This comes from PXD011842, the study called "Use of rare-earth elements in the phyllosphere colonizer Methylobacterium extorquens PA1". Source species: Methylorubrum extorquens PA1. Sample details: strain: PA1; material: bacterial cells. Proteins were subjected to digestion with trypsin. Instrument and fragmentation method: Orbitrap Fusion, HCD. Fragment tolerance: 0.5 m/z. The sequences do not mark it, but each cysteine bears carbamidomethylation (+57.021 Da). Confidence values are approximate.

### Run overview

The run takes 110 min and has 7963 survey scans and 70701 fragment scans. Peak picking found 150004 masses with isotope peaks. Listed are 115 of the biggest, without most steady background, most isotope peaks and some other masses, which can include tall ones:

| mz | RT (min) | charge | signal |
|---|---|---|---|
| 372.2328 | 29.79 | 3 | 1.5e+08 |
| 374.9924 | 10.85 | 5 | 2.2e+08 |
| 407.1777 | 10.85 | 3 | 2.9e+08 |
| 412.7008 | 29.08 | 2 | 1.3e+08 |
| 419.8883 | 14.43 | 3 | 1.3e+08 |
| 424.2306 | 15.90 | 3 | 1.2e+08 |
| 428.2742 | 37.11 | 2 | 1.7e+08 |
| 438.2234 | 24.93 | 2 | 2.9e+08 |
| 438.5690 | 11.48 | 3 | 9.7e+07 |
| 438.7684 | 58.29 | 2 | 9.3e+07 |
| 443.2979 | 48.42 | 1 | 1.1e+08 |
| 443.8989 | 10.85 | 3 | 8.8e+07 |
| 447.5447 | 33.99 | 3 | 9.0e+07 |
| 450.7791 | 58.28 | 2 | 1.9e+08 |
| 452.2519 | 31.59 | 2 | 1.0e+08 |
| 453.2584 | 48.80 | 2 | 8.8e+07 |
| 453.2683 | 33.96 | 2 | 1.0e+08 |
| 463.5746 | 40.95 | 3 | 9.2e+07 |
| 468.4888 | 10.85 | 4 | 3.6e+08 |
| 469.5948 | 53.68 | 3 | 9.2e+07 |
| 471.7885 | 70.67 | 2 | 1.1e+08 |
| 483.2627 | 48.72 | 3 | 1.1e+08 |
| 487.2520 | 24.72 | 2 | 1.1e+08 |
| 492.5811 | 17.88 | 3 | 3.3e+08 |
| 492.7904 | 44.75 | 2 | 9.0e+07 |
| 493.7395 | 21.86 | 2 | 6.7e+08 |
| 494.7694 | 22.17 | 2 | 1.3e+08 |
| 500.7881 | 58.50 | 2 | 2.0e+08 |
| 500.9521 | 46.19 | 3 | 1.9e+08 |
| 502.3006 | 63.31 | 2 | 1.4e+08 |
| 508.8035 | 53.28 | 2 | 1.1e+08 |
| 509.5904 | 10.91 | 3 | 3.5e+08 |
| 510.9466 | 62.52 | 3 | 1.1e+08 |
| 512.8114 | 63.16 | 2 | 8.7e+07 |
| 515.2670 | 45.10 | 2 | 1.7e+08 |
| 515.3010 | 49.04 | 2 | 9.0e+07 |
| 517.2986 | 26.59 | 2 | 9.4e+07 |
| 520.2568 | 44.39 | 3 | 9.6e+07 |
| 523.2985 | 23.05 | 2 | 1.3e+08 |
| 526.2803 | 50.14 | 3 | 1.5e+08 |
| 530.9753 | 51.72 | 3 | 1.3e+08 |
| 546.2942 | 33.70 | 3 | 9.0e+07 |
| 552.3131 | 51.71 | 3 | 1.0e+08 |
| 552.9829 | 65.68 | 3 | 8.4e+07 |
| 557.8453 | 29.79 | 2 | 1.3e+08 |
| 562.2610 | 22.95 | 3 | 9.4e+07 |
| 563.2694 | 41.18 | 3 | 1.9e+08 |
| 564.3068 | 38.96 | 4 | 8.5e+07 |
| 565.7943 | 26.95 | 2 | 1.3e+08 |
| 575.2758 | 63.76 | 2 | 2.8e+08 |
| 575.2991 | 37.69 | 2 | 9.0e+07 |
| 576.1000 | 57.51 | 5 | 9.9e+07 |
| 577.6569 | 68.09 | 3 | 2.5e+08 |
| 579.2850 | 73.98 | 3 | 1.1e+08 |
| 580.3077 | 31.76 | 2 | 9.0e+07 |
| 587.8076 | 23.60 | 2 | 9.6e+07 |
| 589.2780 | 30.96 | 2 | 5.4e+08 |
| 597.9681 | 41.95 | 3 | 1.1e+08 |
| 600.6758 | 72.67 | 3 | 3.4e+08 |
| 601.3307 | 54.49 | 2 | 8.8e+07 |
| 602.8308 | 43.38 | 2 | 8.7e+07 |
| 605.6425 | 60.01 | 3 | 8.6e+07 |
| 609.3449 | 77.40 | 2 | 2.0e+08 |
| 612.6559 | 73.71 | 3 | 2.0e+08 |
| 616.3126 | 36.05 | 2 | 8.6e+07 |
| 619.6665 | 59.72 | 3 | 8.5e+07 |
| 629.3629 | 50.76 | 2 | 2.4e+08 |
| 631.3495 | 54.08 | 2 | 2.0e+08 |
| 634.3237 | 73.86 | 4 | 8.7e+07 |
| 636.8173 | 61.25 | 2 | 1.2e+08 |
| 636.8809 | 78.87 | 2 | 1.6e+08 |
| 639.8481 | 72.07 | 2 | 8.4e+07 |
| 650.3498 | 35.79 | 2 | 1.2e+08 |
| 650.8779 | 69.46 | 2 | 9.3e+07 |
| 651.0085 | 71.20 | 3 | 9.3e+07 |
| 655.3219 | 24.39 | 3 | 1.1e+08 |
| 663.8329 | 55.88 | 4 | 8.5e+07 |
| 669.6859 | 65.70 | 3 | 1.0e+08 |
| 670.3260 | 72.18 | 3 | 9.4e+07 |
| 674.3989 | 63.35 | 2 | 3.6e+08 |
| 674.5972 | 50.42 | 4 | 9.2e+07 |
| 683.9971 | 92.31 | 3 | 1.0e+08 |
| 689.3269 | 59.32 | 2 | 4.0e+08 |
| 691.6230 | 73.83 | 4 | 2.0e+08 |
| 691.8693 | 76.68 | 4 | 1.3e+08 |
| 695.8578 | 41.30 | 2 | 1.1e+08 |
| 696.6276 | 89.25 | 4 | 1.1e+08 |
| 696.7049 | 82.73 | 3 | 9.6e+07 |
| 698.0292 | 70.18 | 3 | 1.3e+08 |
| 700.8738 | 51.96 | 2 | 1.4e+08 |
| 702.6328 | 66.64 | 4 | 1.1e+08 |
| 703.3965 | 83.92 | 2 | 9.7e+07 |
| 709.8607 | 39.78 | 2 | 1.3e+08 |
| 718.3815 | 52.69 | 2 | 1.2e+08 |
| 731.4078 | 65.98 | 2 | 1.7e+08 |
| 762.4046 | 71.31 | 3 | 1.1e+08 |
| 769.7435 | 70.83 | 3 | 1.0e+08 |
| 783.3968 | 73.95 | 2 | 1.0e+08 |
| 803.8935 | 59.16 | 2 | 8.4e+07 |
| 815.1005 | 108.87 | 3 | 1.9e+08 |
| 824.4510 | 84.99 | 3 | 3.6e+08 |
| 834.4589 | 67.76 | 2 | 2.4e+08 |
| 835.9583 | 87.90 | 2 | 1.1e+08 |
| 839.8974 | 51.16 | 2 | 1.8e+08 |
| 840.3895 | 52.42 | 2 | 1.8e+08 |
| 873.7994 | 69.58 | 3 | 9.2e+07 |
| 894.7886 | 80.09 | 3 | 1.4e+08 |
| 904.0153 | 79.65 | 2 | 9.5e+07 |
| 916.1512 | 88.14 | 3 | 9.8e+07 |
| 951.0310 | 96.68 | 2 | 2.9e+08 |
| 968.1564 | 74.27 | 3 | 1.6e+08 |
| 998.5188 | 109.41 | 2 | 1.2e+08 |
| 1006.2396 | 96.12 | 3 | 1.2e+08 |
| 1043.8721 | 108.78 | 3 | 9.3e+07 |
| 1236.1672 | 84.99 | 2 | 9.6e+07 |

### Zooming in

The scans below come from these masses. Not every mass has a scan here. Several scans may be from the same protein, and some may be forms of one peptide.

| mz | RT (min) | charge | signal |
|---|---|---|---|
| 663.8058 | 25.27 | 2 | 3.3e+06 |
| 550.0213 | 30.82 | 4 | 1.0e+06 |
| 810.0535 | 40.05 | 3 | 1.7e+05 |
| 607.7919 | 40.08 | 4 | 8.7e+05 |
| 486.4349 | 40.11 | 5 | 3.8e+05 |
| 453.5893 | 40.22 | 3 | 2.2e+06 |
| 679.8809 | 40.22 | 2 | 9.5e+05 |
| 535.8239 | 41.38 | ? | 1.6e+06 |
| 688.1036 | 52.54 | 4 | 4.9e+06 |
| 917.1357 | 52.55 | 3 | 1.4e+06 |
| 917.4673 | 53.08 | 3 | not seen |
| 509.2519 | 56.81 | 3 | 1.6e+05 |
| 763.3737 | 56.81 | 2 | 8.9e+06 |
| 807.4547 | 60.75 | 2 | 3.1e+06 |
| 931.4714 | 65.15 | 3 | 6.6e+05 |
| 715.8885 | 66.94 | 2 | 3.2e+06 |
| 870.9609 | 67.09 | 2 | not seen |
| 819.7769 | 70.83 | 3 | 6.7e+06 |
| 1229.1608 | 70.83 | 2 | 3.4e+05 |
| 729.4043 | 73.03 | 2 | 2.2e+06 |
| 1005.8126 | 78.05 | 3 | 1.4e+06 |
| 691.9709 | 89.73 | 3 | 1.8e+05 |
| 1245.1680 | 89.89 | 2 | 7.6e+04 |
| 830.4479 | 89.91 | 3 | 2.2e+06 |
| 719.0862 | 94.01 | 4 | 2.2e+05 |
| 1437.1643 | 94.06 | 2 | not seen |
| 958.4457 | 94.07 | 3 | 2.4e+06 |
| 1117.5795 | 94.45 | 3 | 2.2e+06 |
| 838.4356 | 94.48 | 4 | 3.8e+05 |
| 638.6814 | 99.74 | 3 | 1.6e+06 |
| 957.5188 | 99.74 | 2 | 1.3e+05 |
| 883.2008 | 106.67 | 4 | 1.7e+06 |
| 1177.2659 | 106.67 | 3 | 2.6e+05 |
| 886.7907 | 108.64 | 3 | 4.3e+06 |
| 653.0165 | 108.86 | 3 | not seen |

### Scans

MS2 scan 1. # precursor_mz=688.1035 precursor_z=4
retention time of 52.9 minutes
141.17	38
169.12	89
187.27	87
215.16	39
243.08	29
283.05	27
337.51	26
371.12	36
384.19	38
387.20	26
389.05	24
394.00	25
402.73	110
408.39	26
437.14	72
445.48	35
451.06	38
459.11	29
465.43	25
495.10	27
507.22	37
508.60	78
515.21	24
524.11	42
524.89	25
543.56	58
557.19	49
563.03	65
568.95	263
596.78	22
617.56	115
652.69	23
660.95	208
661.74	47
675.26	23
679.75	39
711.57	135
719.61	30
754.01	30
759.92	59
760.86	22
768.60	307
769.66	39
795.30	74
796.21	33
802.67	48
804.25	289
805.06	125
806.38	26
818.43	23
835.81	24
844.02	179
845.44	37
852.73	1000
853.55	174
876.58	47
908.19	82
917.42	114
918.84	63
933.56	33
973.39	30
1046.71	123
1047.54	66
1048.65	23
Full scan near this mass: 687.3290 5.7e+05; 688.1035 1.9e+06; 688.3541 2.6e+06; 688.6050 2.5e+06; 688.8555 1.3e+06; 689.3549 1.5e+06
Explained peaks:
187.27	a2+
215.16	b2+
402.73	b7++
465.43	b4+
568.95	y15+++
617.56	y10++
660.95	y11++
711.57	y12++
768.60	y13++
804.25	y14++ or b7+
852.73	y15++
917.42	b8+ or y16++
1046.71	b9+
1047.54	b9+ isotope
First choice: TLIHPNQLEPANTSFAPTEEEVRR
Match confidence: 99%
Protein: CoA ester lyase (BK022_19255, A0A1S1P2F1, Methylorubrum extorquens)

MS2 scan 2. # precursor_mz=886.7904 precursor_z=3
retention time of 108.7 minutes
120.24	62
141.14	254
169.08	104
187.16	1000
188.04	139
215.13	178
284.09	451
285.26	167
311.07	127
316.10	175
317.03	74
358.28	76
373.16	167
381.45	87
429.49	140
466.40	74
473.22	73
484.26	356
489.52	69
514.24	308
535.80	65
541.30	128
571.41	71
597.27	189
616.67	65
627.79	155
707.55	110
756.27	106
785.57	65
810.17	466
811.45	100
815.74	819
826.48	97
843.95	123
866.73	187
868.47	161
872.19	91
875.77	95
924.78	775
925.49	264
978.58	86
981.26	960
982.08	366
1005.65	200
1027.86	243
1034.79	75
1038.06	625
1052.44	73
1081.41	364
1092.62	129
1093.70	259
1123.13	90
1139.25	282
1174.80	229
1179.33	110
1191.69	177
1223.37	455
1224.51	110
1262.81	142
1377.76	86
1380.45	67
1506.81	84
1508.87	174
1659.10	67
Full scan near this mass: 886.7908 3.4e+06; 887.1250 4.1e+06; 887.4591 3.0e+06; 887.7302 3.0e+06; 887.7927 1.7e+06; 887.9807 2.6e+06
Explained peaks:
187.16	a2+
215.13	b2+
284.09	a3+
811.45	b8+
815.74	y22+++
924.78	y16++
981.26	y17++
1005.65	y8+
1081.41	y19++
1092.62	y9+
1191.69	y10+
1262.81	y11+
1377.76	y12+
1506.81	y13+
First choice: TLPADSLILDLEDAVSMEEKELAR
Match confidence: 99%
Protein: CoA ester lyase (BK022_19255, A0A1S1P2F1, Methylorubrum extorquens)

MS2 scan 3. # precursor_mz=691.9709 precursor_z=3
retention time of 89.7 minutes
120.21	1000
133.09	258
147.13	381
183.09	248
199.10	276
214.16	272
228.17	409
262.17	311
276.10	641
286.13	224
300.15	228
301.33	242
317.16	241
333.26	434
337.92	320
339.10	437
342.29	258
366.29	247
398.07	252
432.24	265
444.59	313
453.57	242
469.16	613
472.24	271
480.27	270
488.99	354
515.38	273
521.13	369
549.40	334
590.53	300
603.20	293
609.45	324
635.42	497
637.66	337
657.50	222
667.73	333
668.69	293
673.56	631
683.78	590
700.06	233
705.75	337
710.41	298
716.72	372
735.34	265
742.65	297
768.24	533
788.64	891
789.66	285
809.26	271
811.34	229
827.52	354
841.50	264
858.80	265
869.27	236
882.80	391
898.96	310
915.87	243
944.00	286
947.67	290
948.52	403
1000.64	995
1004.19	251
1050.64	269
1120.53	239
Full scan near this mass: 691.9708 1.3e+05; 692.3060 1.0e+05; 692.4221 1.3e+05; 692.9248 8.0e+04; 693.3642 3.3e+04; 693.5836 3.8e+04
Explained peaks:
120.21	immonium F
276.10	b2+
333.26	b3+
469.16	y3+
480.27	b4+
673.56	y5+
788.64	y6+
789.66	y6+ isotope
948.52	y7+
1120.53	y9+
First choice: FQGFGVSACATCDGFFFR
Match confidence: 90%
Protein: Thioredoxin reductase (trxB, A0A1S1P1D4, Methylorubrum extorquens)

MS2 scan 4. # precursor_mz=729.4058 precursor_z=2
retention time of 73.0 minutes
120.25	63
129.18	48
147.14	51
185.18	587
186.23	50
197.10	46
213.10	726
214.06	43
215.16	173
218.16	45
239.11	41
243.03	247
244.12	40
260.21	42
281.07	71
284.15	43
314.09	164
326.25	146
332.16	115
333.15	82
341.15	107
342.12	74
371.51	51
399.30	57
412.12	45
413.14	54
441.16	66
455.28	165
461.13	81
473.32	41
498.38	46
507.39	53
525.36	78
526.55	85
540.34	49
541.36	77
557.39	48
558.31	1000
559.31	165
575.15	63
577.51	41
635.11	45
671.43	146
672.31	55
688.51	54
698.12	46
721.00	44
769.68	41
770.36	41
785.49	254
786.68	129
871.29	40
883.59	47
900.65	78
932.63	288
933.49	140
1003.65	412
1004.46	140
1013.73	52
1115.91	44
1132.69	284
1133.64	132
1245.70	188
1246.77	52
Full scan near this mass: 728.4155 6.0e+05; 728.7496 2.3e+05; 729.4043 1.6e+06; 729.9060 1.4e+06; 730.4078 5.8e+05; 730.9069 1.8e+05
Explained peaks:
120.25	immonium F
129.18	y1-H2O+
147.14	y1+
185.18	a2+
213.10	b2+
218.16	y2+
314.09	y3-H2O+
326.25	b3+
332.16	y3+
455.28	b4+
461.13	y4+
498.38	a5+
526.55	b5+
540.34	y5-H2O+
541.36	y5-NH3+
558.31	y5+
559.31	y5+ isotope
671.43	y6+
672.31	y6+ isotope
770.36	b7-NH3+
785.49	y7+
786.68	y7+ isotope
883.59	b8-NH3+
900.65	b8+
932.63	y8+
933.49	y8+ isotope
1003.65	y9+
1004.46	y9+ isotope
1132.69	y10+
1133.64	y10+ isotope
1245.70	y11+
1246.77	y11+ isotope
First choice: LVIEAFNLPENAK
Match confidence: 99%
Protein: CoA ester lyase (BK022_19255, A0A1S1P2F1, Methylorubrum extorquens)

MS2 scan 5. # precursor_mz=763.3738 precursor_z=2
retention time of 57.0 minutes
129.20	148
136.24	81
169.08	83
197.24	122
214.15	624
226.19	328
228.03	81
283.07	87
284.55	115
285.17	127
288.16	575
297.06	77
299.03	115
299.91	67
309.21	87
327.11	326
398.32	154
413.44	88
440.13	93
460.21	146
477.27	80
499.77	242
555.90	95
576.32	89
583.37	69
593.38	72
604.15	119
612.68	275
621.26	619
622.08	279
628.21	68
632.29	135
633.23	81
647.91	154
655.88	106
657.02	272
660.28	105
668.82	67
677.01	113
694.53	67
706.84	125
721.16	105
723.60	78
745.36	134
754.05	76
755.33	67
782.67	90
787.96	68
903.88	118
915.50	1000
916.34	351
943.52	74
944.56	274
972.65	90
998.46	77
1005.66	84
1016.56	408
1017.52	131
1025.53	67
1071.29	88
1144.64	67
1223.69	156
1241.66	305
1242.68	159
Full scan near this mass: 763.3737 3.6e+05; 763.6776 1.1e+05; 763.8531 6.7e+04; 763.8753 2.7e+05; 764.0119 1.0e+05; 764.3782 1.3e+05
Explained peaks:
197.24	b2-NH3+
214.15	b2+
285.17	b3+
288.16	y2+
460.21	y4+
499.77	y9-H2O++
583.37	a6+
593.38	b6-H2O+
621.26	y11++
632.29	y6+
657.02	y12++
915.50	y8+
916.34	y8+ isotope
998.46	y9-H2O+
1016.56	y9+
1017.52	y9+ isotope
1144.64	y10+
1241.66	y11+
1242.68	y11+ isotope
First choice: VNAPQTPWGDGDLR
Match confidence: 99%
Protein: CoA ester lyase (BK022_19255, A0A1S1P2F1, Methylorubrum extorquens)

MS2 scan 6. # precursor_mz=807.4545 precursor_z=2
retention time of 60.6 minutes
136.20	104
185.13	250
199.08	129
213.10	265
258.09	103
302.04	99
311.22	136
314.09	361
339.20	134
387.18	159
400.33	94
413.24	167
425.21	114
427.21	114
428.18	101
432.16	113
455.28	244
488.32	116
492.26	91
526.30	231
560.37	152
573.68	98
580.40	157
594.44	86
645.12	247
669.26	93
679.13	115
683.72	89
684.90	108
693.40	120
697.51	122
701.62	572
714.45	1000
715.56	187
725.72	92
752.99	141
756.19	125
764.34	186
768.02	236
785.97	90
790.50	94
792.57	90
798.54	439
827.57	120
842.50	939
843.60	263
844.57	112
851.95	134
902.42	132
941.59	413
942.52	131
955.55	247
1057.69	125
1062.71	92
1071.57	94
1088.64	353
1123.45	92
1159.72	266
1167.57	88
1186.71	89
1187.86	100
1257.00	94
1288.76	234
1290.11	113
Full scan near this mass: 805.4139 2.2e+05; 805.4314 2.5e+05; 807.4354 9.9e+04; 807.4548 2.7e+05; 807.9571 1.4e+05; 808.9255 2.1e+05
Against scan 4, the neutral mass is about 156.10 Da heavier. Shared peaks include that scan's b2+, b4+ and b5+. Moved by the same mass: that scan's y3+ to 488.32 (y4+ here), y5+ to 714.45 (y6+ here), y6+ to 827.57 (y7+ here), y7+ to 941.59 (y8+ here), y8+ to 1088.64 (y9+ here).
Explained peaks:
185.13	a2+
213.10	b2+
455.28	b4+
488.32	y4+
526.30	b5+
580.40	y10++
645.12	y11++
701.62	y12++
714.45	y6+
715.56	y6+ isotope
798.54	precursor-H2O++
827.57	y7+
941.59	y8+
942.52	y8+ isotope
1071.57	y9-NH3+
1088.64	y9+
1159.72	y10+
1288.76	y11+
First choice: LVIEAFNLPENAKR
Match confidence: 99%
Protein: CoA ester lyase (BK022_19255, A0A1S1P2F1, Methylorubrum extorquens)

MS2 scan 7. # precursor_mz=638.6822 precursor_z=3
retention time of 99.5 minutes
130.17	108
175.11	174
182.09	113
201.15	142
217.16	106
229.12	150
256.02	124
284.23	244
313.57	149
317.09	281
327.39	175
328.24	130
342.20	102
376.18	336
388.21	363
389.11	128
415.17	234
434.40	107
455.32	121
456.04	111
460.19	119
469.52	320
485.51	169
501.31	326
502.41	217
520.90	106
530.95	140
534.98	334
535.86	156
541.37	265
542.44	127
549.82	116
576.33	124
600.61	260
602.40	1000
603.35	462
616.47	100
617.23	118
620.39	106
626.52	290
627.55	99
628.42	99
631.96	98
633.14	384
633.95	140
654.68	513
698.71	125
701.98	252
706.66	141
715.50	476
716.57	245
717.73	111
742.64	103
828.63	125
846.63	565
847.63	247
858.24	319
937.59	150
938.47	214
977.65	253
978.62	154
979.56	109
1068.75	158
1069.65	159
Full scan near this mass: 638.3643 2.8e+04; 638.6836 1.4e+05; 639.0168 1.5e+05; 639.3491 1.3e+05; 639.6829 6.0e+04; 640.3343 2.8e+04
Explained peaks:
175.11	y1+
317.09	y3+
376.18	b7++
388.21	y4+
389.11	y4+ isotope
469.52	b8++
501.31	y5+
534.98	b9++
541.37	b5+
542.44	b5+ isotope
600.61	b10++
602.40	y6+
603.35	y6+ isotope
633.14	precursor-H2O+++
715.50	y7+
716.57	y7+ isotope
846.63	y8+
847.63	y8+ isotope
937.59	b8+
977.65	y9+
978.62	y9+ isotope
1068.75	b9+
First choice: GRVPMLPWMMLTLAAAR
Match confidence: 99%
Protein: CoA ester lyase (BK022_19255, A0A1S1P2F1, Methylorubrum extorquens)

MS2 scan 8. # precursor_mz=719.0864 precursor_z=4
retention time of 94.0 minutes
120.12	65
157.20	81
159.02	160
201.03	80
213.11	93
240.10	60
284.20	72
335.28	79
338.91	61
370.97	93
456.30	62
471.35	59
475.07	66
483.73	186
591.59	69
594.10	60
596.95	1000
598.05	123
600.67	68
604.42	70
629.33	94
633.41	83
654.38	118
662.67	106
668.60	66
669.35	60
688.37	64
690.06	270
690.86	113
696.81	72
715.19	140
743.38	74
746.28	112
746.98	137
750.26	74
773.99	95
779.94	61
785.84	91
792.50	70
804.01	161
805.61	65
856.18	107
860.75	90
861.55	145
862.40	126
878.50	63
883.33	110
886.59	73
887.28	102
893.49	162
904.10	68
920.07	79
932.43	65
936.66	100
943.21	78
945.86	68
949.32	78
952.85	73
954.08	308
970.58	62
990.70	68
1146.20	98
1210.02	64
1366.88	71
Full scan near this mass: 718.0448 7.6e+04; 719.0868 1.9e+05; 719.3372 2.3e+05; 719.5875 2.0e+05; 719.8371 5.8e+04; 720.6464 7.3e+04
Explained peaks:
157.20	y1-H2O+
159.02	immonium W
201.03	b2+
240.10	b3-H2O+
335.28	y2+
370.97	b4+
456.30	a5+
483.73	y7++
596.95	y9++
654.38	y10++
690.06	y11++
746.28	y12++
804.01	y13++
860.75	y14++
949.32	y7-NH3+
954.08	y15++
1146.20	y19++
First choice: AEGLIVLDGVWNDIADPEGCREECR
Match confidence: 99%
Protein: CoA ester lyase (BK022_19255, A0A1S1P2F1, Methylorubrum extorquens)

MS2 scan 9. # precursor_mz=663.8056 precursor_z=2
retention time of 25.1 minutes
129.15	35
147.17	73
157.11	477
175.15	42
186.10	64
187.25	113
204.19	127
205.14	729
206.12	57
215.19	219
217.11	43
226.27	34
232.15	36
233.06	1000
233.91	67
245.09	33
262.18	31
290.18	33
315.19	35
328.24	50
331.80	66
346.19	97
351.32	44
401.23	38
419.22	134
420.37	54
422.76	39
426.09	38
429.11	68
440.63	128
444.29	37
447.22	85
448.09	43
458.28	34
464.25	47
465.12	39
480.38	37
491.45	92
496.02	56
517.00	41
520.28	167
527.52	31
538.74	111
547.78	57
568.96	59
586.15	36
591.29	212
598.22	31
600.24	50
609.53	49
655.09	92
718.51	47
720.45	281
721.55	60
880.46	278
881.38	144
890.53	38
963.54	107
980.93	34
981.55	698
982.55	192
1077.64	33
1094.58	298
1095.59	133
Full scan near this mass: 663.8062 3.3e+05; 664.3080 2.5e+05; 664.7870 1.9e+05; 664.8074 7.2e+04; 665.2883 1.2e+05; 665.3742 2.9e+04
Explained peaks:
129.15	y1-H2O+
147.17	y1+
186.10	y2-H2O+
204.19	y2+
205.14	a2+
215.19	b2-H2O+
233.06	b2+
315.19	y3-NH3+
328.24	b3-H2O+
346.19	b3+
401.23	y4-H2O+
419.22	y4+
440.63	y8++
447.22	b4+
491.45	y9++
520.28	y5+
538.74	y10-H2O++
547.78	y10++
591.29	y6+
655.09	precursor-H2O++
720.45	y7+
721.55	y7+ isotope
880.46	y8+
881.38	y8+ isotope
890.53	b8-H2O+
963.54	y9-H2O+
981.55	y9+
982.55	y9+ isotope
1094.58	y10+
1095.59	y10+ isotope
First choice: TMITCEATSQGK
Match confidence: 99%
Protein: Uncharacterized protein (BK022_18665, A0A1S1NXN7, Methylorubrum extorquens)

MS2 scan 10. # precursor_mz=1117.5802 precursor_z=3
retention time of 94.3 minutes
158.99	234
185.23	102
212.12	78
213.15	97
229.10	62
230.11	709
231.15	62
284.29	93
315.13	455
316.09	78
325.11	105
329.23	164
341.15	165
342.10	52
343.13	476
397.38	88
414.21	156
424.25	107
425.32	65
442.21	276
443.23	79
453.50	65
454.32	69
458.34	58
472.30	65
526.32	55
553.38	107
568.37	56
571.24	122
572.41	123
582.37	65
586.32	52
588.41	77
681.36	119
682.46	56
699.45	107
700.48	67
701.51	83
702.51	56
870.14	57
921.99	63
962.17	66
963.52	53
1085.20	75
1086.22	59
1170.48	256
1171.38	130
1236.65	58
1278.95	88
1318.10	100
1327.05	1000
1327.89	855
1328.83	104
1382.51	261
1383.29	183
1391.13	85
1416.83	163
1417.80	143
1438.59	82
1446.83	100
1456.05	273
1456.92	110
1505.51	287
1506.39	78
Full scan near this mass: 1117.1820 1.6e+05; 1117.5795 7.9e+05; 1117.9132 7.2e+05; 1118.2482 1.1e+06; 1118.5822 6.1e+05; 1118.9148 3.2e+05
Explained peaks:
158.99	b2+
212.12	b3-H2O+
230.11	b3+
315.13	a4+
325.11	b4-H2O+
343.13	b4+
414.21	a5+
424.25	b5-H2O+
442.21	b5+
443.23	b5+ isotope
571.24	b6+
681.36	b7-H2O+
682.46	b7-H2O+ isotope
699.45	b7+
701.51	y6+
870.14	y16++
962.17	y18++
1085.20	y20++
1170.48	y22++
1318.10	y25-NH3++ or y25-H2O++
1327.05	y25++
1391.13	y26++
1416.83	y13+
1417.80	y13+ isotope
First choice: TGAIVEQPTDGLFVAIGHQPATGIFEGQLPMR
Match confidence: 90%
Protein: Thioredoxin reductase (trxB, A0A1S1P1D4, Methylorubrum extorquens)

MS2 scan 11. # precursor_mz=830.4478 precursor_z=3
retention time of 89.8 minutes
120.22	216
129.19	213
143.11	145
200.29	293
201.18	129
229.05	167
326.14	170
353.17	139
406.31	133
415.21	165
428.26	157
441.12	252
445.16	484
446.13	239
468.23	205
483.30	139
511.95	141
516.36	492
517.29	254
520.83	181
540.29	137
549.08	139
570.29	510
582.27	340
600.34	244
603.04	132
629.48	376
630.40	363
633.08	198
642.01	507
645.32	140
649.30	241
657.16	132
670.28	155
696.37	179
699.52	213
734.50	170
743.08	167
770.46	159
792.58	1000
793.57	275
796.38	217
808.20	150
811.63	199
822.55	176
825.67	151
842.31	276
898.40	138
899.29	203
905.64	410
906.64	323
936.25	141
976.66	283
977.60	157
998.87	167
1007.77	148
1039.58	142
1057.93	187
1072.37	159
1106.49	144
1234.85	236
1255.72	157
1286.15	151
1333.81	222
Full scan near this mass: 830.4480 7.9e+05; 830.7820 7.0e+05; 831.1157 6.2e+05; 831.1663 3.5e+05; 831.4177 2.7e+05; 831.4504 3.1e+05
Explained peaks:
129.19	y1-H2O+
445.16	y4+
483.30	b5-H2O+
516.36	y5+
600.34	b6+
629.48	y6+
699.52	b7+
792.58	y7+
793.57	y7+ isotope
811.63	y24+++
905.64	y8+
976.66	y9+
977.60	y9+ isotope
1234.85	y11+
1255.72	b14+
1333.81	y12+
First choice: GKDVTVVGGGNTAVEEALYLANLAK
Match confidence: 90%
Protein: Thioredoxin reductase (trxB, A0A1S1P1D4, Methylorubrum extorquens)

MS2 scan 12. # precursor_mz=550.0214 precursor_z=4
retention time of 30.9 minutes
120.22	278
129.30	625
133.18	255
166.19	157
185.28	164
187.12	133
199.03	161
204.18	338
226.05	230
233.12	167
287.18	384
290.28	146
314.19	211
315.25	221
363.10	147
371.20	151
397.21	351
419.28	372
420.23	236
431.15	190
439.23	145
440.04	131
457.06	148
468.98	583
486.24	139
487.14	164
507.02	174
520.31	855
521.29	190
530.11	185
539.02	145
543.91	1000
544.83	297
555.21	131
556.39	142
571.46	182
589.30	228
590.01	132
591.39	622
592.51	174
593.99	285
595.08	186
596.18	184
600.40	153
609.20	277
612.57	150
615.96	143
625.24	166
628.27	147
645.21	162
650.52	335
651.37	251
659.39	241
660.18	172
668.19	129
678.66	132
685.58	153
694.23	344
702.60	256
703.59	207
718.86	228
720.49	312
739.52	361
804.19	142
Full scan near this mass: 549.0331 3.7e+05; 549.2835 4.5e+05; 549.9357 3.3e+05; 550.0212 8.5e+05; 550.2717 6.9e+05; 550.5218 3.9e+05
Relative to scan 9, the neutral mass is about 870.46 Da heavier. Shared peaks include scan 9's y2+, y4+, y5+, y6+ and y7+.
Explained peaks:
187.12	y2-NH3+
204.18	y2+
314.19	y3-H2O+
315.25	y3-NH3+
419.28	y4+
520.31	y5+
521.29	y5+ isotope
589.30	b5+
591.39	y6+
592.51	y6+ isotope
650.52	b12-H2O++
659.39	b12++
720.49	y7+
739.52	b13++
804.19	b14++
First choice: FSKPEPGKTMITCEATSQGK
Match confidence: 99%
Protein: Uncharacterized protein (BK022_18665, A0A1S1NXN7, Methylorubrum extorquens)

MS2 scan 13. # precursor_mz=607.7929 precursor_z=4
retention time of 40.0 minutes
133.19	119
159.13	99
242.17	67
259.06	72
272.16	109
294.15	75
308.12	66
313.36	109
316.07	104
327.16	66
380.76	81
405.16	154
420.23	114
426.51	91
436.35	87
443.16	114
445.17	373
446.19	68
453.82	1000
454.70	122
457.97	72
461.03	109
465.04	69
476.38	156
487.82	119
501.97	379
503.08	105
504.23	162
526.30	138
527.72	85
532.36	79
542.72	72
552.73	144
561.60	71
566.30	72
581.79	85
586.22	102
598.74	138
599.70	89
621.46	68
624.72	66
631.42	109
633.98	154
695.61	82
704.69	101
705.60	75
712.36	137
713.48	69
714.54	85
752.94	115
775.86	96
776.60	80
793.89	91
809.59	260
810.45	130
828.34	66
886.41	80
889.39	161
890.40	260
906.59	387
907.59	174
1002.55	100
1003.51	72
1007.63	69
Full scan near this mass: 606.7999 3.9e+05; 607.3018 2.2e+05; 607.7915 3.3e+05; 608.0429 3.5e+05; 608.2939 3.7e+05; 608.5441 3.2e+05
Explained peaks:
159.13	immonium W
313.36	y5++
316.07	b5++
380.76	b6++
436.35	b11+++ or b7-H2O++
443.16	b3-H2O+
445.17	b7++
453.82	y8++
461.03	b3+
476.38	y13+++
501.97	b8++
504.23	y9++ or a4+
526.30	y4+
532.36	b4+
581.79	b9++
631.42	b5+
633.98	y12++
712.36	y6+
713.48	y6+ isotope
752.94	b13-H2O++
809.59	y7+
889.39	b7+
906.59	y8+
907.59	y8+ isotope
1002.55	b8+ or b18++
1007.63	y9+
First choice: WHHAVEEICGSDTPPSVTHLR
Match confidence: 99%
Protein: Thioredoxin reductase (trxB, A0A1S1P1D4, Methylorubrum extorquens)

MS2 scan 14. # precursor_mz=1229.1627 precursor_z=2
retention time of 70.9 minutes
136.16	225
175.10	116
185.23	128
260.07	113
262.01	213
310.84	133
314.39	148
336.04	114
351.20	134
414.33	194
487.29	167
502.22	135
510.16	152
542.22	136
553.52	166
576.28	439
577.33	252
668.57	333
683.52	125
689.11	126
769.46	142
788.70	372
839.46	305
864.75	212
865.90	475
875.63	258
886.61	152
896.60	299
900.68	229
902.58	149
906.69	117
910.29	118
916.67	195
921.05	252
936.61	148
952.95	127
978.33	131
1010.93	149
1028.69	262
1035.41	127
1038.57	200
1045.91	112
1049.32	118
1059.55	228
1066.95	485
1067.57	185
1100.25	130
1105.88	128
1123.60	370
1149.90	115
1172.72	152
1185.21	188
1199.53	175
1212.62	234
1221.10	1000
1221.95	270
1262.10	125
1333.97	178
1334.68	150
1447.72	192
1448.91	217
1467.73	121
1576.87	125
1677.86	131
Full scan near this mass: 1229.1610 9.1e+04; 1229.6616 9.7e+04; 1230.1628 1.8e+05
Explained peaks:
175.10	y1+
185.23	a2+
262.01	y2+
553.52	b6+
576.28	y5+
668.57	b7+
788.70	y7+ or y13++
864.75	b9-H2O+
916.67	y8+
952.95	y16++
1028.69	y9-NH3+
1049.32	b19++
1066.95	y19++
1172.72	y21++
1221.10	precursor-NH3++
1333.97	y11+
1447.72	y12+
1448.91	y12+ isotope
First choice: LVIGGLDITQNCKEQLVNTVSR
Match confidence: 99%
Protein: Uncharacterized protein (BK022_18665, A0A1S1NXN7, Methylorubrum extorquens)

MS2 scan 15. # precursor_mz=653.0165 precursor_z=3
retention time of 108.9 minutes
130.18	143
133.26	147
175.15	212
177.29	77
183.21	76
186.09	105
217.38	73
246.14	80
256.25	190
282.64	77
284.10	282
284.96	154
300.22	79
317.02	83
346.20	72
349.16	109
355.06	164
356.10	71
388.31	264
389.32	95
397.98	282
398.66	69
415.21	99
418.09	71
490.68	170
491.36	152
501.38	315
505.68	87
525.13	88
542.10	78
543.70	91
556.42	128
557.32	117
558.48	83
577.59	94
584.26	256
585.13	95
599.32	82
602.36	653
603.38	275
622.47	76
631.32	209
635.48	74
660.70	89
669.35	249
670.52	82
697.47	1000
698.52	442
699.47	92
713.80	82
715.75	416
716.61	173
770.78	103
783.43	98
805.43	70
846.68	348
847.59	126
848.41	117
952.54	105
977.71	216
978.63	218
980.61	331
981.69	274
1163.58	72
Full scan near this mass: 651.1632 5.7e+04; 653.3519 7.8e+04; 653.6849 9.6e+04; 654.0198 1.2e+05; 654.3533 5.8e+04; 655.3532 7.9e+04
Compared with scan 7, the neutral mass is about 43.00 Da heavier. Shared peaks include that scan's y1+, y3+, y4+, y5+, y6+, y7+, y8+ and y9+. Moved by the same mass, divided by the ion's charge: that scan's b5+ to 584.26, b7++ to 397.98, b8+ to 980.61.
Explained peaks:
175.15	y1+
246.14	y2+
300.22	y3-NH3+
317.02	y3+
388.31	y4+
389.32	y4+ isotope
397.98	b7++
501.38	y5+
556.42	b9++ or a5+
584.26	b5+
585.13	b5+ isotope
602.36	y6+
603.38	y6+ isotope
631.32	y11++
697.47	b6+
698.52	b6+ isotope
715.75	y7+
716.61	y7+ isotope
846.68	y8+
847.59	y8+ isotope
977.71	y9+
980.61	b8+
1163.58	y10+
First choice: [Carbamyl]-GRVPMLPWMMLTLAAAR
Match confidence: 60%
Could also be: anything else (40%)
Protein: CoA ester lyase (BK022_19255, A0A1S1P2F1, Methylorubrum extorquens), if the peptide is right

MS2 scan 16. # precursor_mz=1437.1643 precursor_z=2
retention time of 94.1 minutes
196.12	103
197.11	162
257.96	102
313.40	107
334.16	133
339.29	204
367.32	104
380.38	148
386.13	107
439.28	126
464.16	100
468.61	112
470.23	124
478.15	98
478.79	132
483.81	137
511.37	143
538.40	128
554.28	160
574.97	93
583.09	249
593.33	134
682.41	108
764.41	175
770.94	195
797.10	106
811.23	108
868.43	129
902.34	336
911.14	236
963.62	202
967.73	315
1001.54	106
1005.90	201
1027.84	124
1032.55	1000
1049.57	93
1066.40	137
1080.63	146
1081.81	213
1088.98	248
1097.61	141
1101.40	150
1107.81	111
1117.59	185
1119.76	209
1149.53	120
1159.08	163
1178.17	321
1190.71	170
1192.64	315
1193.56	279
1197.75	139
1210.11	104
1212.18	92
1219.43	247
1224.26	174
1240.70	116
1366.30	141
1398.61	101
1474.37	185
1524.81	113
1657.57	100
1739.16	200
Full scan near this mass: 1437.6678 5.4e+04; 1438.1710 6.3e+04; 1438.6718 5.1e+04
Explained peaks:
464.16	y3+
593.33	y4+
868.43	b9+
967.73	b10+
1192.64	y9+
1193.56	y9+ isotope
First choice: AEGLIVLDGVWNDIADPEGCREECR
Match confidence: 90%
Protein: CoA ester lyase (BK022_19255, A0A1S1P2F1, Methylorubrum extorquens)

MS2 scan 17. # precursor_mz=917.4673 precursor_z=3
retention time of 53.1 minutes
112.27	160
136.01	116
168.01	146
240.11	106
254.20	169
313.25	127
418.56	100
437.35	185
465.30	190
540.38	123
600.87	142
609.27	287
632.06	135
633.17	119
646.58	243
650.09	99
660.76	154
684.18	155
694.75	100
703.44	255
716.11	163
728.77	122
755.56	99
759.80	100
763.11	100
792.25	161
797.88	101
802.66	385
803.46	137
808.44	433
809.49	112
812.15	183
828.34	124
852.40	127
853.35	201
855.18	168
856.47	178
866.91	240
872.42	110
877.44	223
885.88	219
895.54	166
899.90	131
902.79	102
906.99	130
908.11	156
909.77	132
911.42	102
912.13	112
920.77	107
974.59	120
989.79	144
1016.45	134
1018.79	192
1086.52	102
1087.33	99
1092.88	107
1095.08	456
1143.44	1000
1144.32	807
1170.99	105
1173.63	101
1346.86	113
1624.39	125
Explained peaks:
313.25	y2-H2O+
465.30	b4+
716.11	b13++
802.66	y21-H2O+++
808.44	y21+++
852.40	y15++
908.11	b17-H2O++ or y16-H2O++
1086.52	y9+
1095.08	y19++
1143.44	y20++
First choice: TLIHPN[Deamidated]QLEPANTSFAPTEEEVRR
Match confidence: 30%
Could also be: TLIHPNQ[Deamidated]LEPANTSFAPTEEEVRR (10%); anything else (60%)
Protein: CoA ester lyase (BK022_19255, A0A1S1P2F1, Methylorubrum extorquens), if the peptide is right

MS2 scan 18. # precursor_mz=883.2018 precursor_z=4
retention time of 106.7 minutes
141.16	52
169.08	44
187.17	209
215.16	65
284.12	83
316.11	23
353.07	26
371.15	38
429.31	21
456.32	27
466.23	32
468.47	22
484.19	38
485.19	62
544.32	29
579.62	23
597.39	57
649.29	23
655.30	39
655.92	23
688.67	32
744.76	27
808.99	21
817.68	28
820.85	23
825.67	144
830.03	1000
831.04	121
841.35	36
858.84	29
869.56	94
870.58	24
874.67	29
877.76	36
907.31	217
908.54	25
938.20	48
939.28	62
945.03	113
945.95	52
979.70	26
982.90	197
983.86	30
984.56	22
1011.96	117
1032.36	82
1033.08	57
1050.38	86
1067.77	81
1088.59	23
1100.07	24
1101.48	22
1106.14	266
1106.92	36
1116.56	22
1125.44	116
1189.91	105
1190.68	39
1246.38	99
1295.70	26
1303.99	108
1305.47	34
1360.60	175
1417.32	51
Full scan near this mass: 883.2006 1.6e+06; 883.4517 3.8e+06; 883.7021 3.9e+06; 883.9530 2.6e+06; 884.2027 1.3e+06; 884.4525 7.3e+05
Compared with scan 2, the neutral mass is about 871.43 Da heavier. Shared peaks include scan 2's b2+. Shifted by that mass, divided by the ion's charge: that scan's y16++ to 1360.60 (y24++ here), y22+++ to 1106.14 (y30+++ here).
Explained peaks:
187.17	a2+
215.16	b2+
284.12	a3+
371.15	y4-NH3+
808.99	y14++
869.56	y23+++
907.31	y24+++
945.03	y25+++
982.90	y17++ or y26+++
1011.96	y27+++
1032.36	y18++
1067.77	y19++
1106.14	y30+++
1125.44	y20++
1189.91	y21++
1246.38	y22++
1303.99	y23++
1360.60	y24++
First choice: TLPADSLILDLEDAVSMEEKELARDQVCAAVK
Match confidence: 90%
Protein: CoA ester lyase (BK022_19255, A0A1S1P2F1, Methylorubrum extorquens)

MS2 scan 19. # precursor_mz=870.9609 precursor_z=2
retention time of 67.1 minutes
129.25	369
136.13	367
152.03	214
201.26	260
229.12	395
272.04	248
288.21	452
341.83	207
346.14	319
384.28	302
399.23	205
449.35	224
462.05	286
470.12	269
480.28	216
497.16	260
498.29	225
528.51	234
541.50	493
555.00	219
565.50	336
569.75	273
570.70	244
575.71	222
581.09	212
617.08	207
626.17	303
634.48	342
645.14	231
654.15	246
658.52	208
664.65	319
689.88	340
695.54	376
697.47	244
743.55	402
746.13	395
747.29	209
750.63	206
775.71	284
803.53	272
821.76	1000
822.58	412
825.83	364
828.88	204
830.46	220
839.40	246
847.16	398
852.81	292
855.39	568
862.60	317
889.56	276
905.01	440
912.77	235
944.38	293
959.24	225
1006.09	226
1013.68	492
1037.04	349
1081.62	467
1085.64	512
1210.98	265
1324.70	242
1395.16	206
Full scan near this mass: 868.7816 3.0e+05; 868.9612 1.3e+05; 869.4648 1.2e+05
Explained peaks: -
First choice: unidentified

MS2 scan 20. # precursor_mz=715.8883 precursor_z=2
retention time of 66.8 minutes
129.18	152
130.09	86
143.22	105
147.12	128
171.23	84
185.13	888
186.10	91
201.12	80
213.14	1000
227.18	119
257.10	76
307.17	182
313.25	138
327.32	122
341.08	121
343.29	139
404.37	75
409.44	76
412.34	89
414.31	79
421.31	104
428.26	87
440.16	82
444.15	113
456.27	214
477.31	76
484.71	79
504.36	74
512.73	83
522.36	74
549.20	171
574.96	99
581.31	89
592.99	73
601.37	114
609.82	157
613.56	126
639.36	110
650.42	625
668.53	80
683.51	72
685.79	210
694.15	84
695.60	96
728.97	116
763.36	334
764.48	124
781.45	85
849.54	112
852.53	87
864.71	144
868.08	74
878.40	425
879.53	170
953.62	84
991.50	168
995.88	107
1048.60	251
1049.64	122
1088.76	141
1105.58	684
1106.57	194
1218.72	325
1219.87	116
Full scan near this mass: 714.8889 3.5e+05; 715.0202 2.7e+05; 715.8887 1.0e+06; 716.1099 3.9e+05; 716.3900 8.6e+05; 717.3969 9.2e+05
Against scan 14, the neutral mass is about 1026.55 Da lighter. The peaks in common include that scan's b7+. Shifted by that mass: scan 14's y11+ to 307.17 (y2+ here), y12+ to 421.31 (y3+ here).
Explained peaks:
129.18	y1-H2O+
147.12	y1+
185.13	a2+
213.14	b2+
307.17	y2+
412.34	a5+
421.31	y3+
440.16	b5+ or y7++
549.20	y4+
609.82	y11++
650.42	y5+ or b7-H2O+
668.53	b7+
763.36	y6+
764.48	y6+ isotope
781.45	b8+
878.40	y7+
879.53	y7+ isotope
991.50	y8+
1048.60	y9+
1049.64	y9+ isotope
1105.58	y10+
1106.57	y10+ isotope
1218.72	y11+
1219.87	y11+ isotope
First choice: LVIGGLDITQNCK
Match confidence: 99%
Protein: Uncharacterized protein (BK022_18665, A0A1S1NXN7, Methylorubrum extorquens)

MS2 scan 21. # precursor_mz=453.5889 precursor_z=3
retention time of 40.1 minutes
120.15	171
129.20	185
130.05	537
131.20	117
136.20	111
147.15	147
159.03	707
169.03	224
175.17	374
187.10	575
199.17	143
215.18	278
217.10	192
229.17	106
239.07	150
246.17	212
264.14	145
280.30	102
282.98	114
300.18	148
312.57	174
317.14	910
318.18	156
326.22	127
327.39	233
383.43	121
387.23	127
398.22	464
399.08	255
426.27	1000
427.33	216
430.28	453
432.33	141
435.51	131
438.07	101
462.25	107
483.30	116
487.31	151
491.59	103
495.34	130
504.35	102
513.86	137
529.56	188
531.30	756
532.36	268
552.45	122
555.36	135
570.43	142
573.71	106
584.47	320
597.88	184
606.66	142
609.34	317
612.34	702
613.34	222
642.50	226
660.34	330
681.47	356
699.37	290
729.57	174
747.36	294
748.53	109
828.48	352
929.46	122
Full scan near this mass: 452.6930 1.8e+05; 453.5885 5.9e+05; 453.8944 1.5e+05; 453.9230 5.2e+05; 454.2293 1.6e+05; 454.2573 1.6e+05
Explained peaks:
159.03	immonium W
175.17	y1+
246.17	y2+
300.18	y3-NH3+
317.14	y3+
426.27	b4+
427.33	b4+ isotope
430.28	y4+
531.30	y5+
532.36	y5+ isotope
612.34	b5+
613.34	b5+ isotope
660.34	y6+
699.37	b6+
747.36	y7+
748.53	y7+ isotope
828.48	b7+
929.46	b8+
First choice: RAVVWSETIAAR
Match confidence: 99%
Protein: CoA ester lyase (BK022_19255, A0A1S1P2F1, Methylorubrum extorquens)

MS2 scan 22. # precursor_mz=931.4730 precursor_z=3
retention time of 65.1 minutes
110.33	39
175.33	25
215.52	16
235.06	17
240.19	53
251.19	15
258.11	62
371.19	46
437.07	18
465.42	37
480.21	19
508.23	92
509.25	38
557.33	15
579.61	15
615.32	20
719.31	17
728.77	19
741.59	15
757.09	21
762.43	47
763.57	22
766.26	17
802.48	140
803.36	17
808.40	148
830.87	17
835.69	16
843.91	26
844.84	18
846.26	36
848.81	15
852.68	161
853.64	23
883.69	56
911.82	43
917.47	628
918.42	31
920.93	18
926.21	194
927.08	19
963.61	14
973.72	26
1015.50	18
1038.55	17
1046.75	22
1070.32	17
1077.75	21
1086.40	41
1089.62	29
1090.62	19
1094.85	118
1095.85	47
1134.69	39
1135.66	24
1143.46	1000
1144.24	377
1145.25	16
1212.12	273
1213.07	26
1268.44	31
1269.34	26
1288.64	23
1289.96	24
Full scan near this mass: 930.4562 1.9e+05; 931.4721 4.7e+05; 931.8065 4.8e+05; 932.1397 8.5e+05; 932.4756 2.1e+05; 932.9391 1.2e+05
Compared with scan 1, this peptide measures about 43.01 Da heavier. Shared peaks include scan 1's y15++. Moved by the same mass: scan 1's b2+ to 258.11, b4+ to 508.23, b9+ to 1089.62.
Explained peaks:
240.19	b2-H2O+
258.11	b2+
371.19	b3+
508.23	b4+
509.25	b4+ isotope
719.31	b6+
762.43	y20+++
802.48	y21-NH3+++ or y21-H2O+++
808.40	y21+++
852.68	y15++
973.72	y17++
1089.62	b9+
1090.62	b9+ isotope
1094.85	y19++
1143.46	y20++
First choice: [Carbamyl]-TLIHPNQLEPANTSFAPTEEEVRR
Match confidence: 85%
Could also be: anything else (15%)
Protein: CoA ester lyase (BK022_19255, A0A1S1P2F1, Methylorubrum extorquens)

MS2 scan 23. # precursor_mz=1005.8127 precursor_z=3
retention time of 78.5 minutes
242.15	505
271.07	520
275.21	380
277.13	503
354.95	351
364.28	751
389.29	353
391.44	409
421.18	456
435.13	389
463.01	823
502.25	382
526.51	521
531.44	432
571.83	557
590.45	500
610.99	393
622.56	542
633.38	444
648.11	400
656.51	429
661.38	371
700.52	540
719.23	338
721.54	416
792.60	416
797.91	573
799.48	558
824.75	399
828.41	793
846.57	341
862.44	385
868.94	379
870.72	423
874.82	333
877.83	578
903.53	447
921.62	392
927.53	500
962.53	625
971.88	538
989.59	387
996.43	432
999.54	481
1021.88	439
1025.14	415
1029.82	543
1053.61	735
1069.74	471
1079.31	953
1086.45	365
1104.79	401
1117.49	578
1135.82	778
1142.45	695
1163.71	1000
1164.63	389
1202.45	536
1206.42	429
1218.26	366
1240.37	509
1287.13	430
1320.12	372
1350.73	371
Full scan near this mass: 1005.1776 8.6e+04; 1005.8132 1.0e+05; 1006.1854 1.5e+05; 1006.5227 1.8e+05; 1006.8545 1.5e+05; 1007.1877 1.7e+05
Explained peaks: -
First choice: unknown

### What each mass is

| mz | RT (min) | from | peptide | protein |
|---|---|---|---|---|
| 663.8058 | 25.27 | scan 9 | TMITCEATSQGK | Uncharacterized protein (A0A1S1NXN7) |
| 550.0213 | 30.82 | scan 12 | FSKPEPGKTMITCEATSQGK | Uncharacterized protein (A0A1S1NXN7) |
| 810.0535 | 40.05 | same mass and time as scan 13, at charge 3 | WHHAVEEICGSDTPPSVTHLR | trxB |
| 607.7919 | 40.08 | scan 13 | WHHAVEEICGSDTPPSVTHLR | trxB |
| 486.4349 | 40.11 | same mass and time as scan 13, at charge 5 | WHHAVEEICGSDTPPSVTHLR | trxB |
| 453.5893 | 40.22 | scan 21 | RAVVWSETIAAR | CoA ester lyase (A0A1S1P2F1) |
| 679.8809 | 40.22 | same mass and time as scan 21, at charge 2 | RAVVWSETIAAR | CoA ester lyase (A0A1S1P2F1) |
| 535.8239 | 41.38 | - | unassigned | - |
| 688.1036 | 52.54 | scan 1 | TLIHPNQLEPANTSFAPTEEEVRR | CoA ester lyase (A0A1S1P2F1) |
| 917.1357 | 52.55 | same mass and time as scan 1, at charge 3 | TLIHPNQLEPANTSFAPTEEEVRR | CoA ester lyase (A0A1S1P2F1) |
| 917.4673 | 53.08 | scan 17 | TLIHPN[Deamidated]QLEPANTSFAPTEEEVRR (only a guess) | CoA ester lyase (A0A1S1P2F1), if the peptide is right |
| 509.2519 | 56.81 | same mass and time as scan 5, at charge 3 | VNAPQTPWGDGDLR | CoA ester lyase (A0A1S1P2F1) |
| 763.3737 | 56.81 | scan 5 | VNAPQTPWGDGDLR | CoA ester lyase (A0A1S1P2F1) |
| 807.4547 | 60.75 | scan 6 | LVIEAFNLPENAKR | CoA ester lyase (A0A1S1P2F1) |
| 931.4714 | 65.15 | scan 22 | [Carbamyl]-TLIHPNQLEPANTSFAPTEEEVRR | CoA ester lyase (A0A1S1P2F1) |
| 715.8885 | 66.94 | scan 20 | LVIGGLDITQNCK | Uncharacterized protein (A0A1S1NXN7) |
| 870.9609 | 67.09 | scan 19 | unassigned | - |
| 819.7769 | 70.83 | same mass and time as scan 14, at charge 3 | LVIGGLDITQNCKEQLVNTVSR | Uncharacterized protein (A0A1S1NXN7) |
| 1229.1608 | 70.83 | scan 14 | LVIGGLDITQNCKEQLVNTVSR | Uncharacterized protein (A0A1S1NXN7) |
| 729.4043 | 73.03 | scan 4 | LVIEAFNLPENAK | CoA ester lyase (A0A1S1P2F1) |
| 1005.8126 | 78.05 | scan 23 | unassigned | - |
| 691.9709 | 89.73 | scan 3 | FQGFGVSACATCDGFFFR | trxB |
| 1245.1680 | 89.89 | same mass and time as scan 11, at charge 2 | GKDVTVVGGGNTAVEEALYLANLAK | trxB |
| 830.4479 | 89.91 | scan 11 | GKDVTVVGGGNTAVEEALYLANLAK | trxB |
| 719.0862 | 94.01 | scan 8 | AEGLIVLDGVWNDIADPEGCREECR | CoA ester lyase (A0A1S1P2F1) |
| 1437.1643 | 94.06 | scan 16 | AEGLIVLDGVWNDIADPEGCREECR | CoA ester lyase (A0A1S1P2F1) |
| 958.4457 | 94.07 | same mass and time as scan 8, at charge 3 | AEGLIVLDGVWNDIADPEGCREECR | CoA ester lyase (A0A1S1P2F1) |
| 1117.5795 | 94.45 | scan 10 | TGAIVEQPTDGLFVAIGHQPATGIFEGQLPMR | trxB |
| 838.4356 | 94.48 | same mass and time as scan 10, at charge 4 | TGAIVEQPTDGLFVAIGHQPATGIFEGQLPMR | trxB |
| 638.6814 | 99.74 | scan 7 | GRVPMLPWMMLTLAAAR | CoA ester lyase (A0A1S1P2F1) |
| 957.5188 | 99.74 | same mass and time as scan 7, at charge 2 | GRVPMLPWMMLTLAAAR | CoA ester lyase (A0A1S1P2F1) |
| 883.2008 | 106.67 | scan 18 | TLPADSLILDLEDAVSMEEKELARDQVCAAVK | CoA ester lyase (A0A1S1P2F1) |
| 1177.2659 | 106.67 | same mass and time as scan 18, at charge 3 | TLPADSLILDLEDAVSMEEKELARDQVCAAVK | CoA ester lyase (A0A1S1P2F1) |
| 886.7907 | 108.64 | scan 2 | TLPADSLILDLEDAVSMEEKELAR | CoA ester lyase (A0A1S1P2F1) |
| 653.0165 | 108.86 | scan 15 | [Carbamyl]-GRVPMLPWMMLTLAAAR (uncertain) | CoA ester lyase (A0A1S1P2F1), if the peptide is right |

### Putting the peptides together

- Scans 1, 2, 4, 5, 6, 7, 8, 16, 18, 21 and 22: 9 peptides of CoA ester lyase (BK022_19255, A0A1S1P2F1, Methylorubrum extorquens). These scans cover residues 26-57, 70-83, 170-211, 222-245, 248-261 and 281-292 of its 296 residues. Scans 15 and 17 may belong here too.
- Scans 3, 10, 11 and 13: 4 peptides of Thioredoxin reductase (trxB, A0A1S1P1D4, Methylorubrum extorquens). These scans cover residues 128-170, 201-221 and 227-258 of its 324 residues.
- Scans 9, 12, 14 and 20: 4 peptides of Uncharacterized protein (BK022_18665, A0A1S1NXN7, Methylorubrum extorquens). These scans cover residues 38-59 and 121-140 of its 175 residues.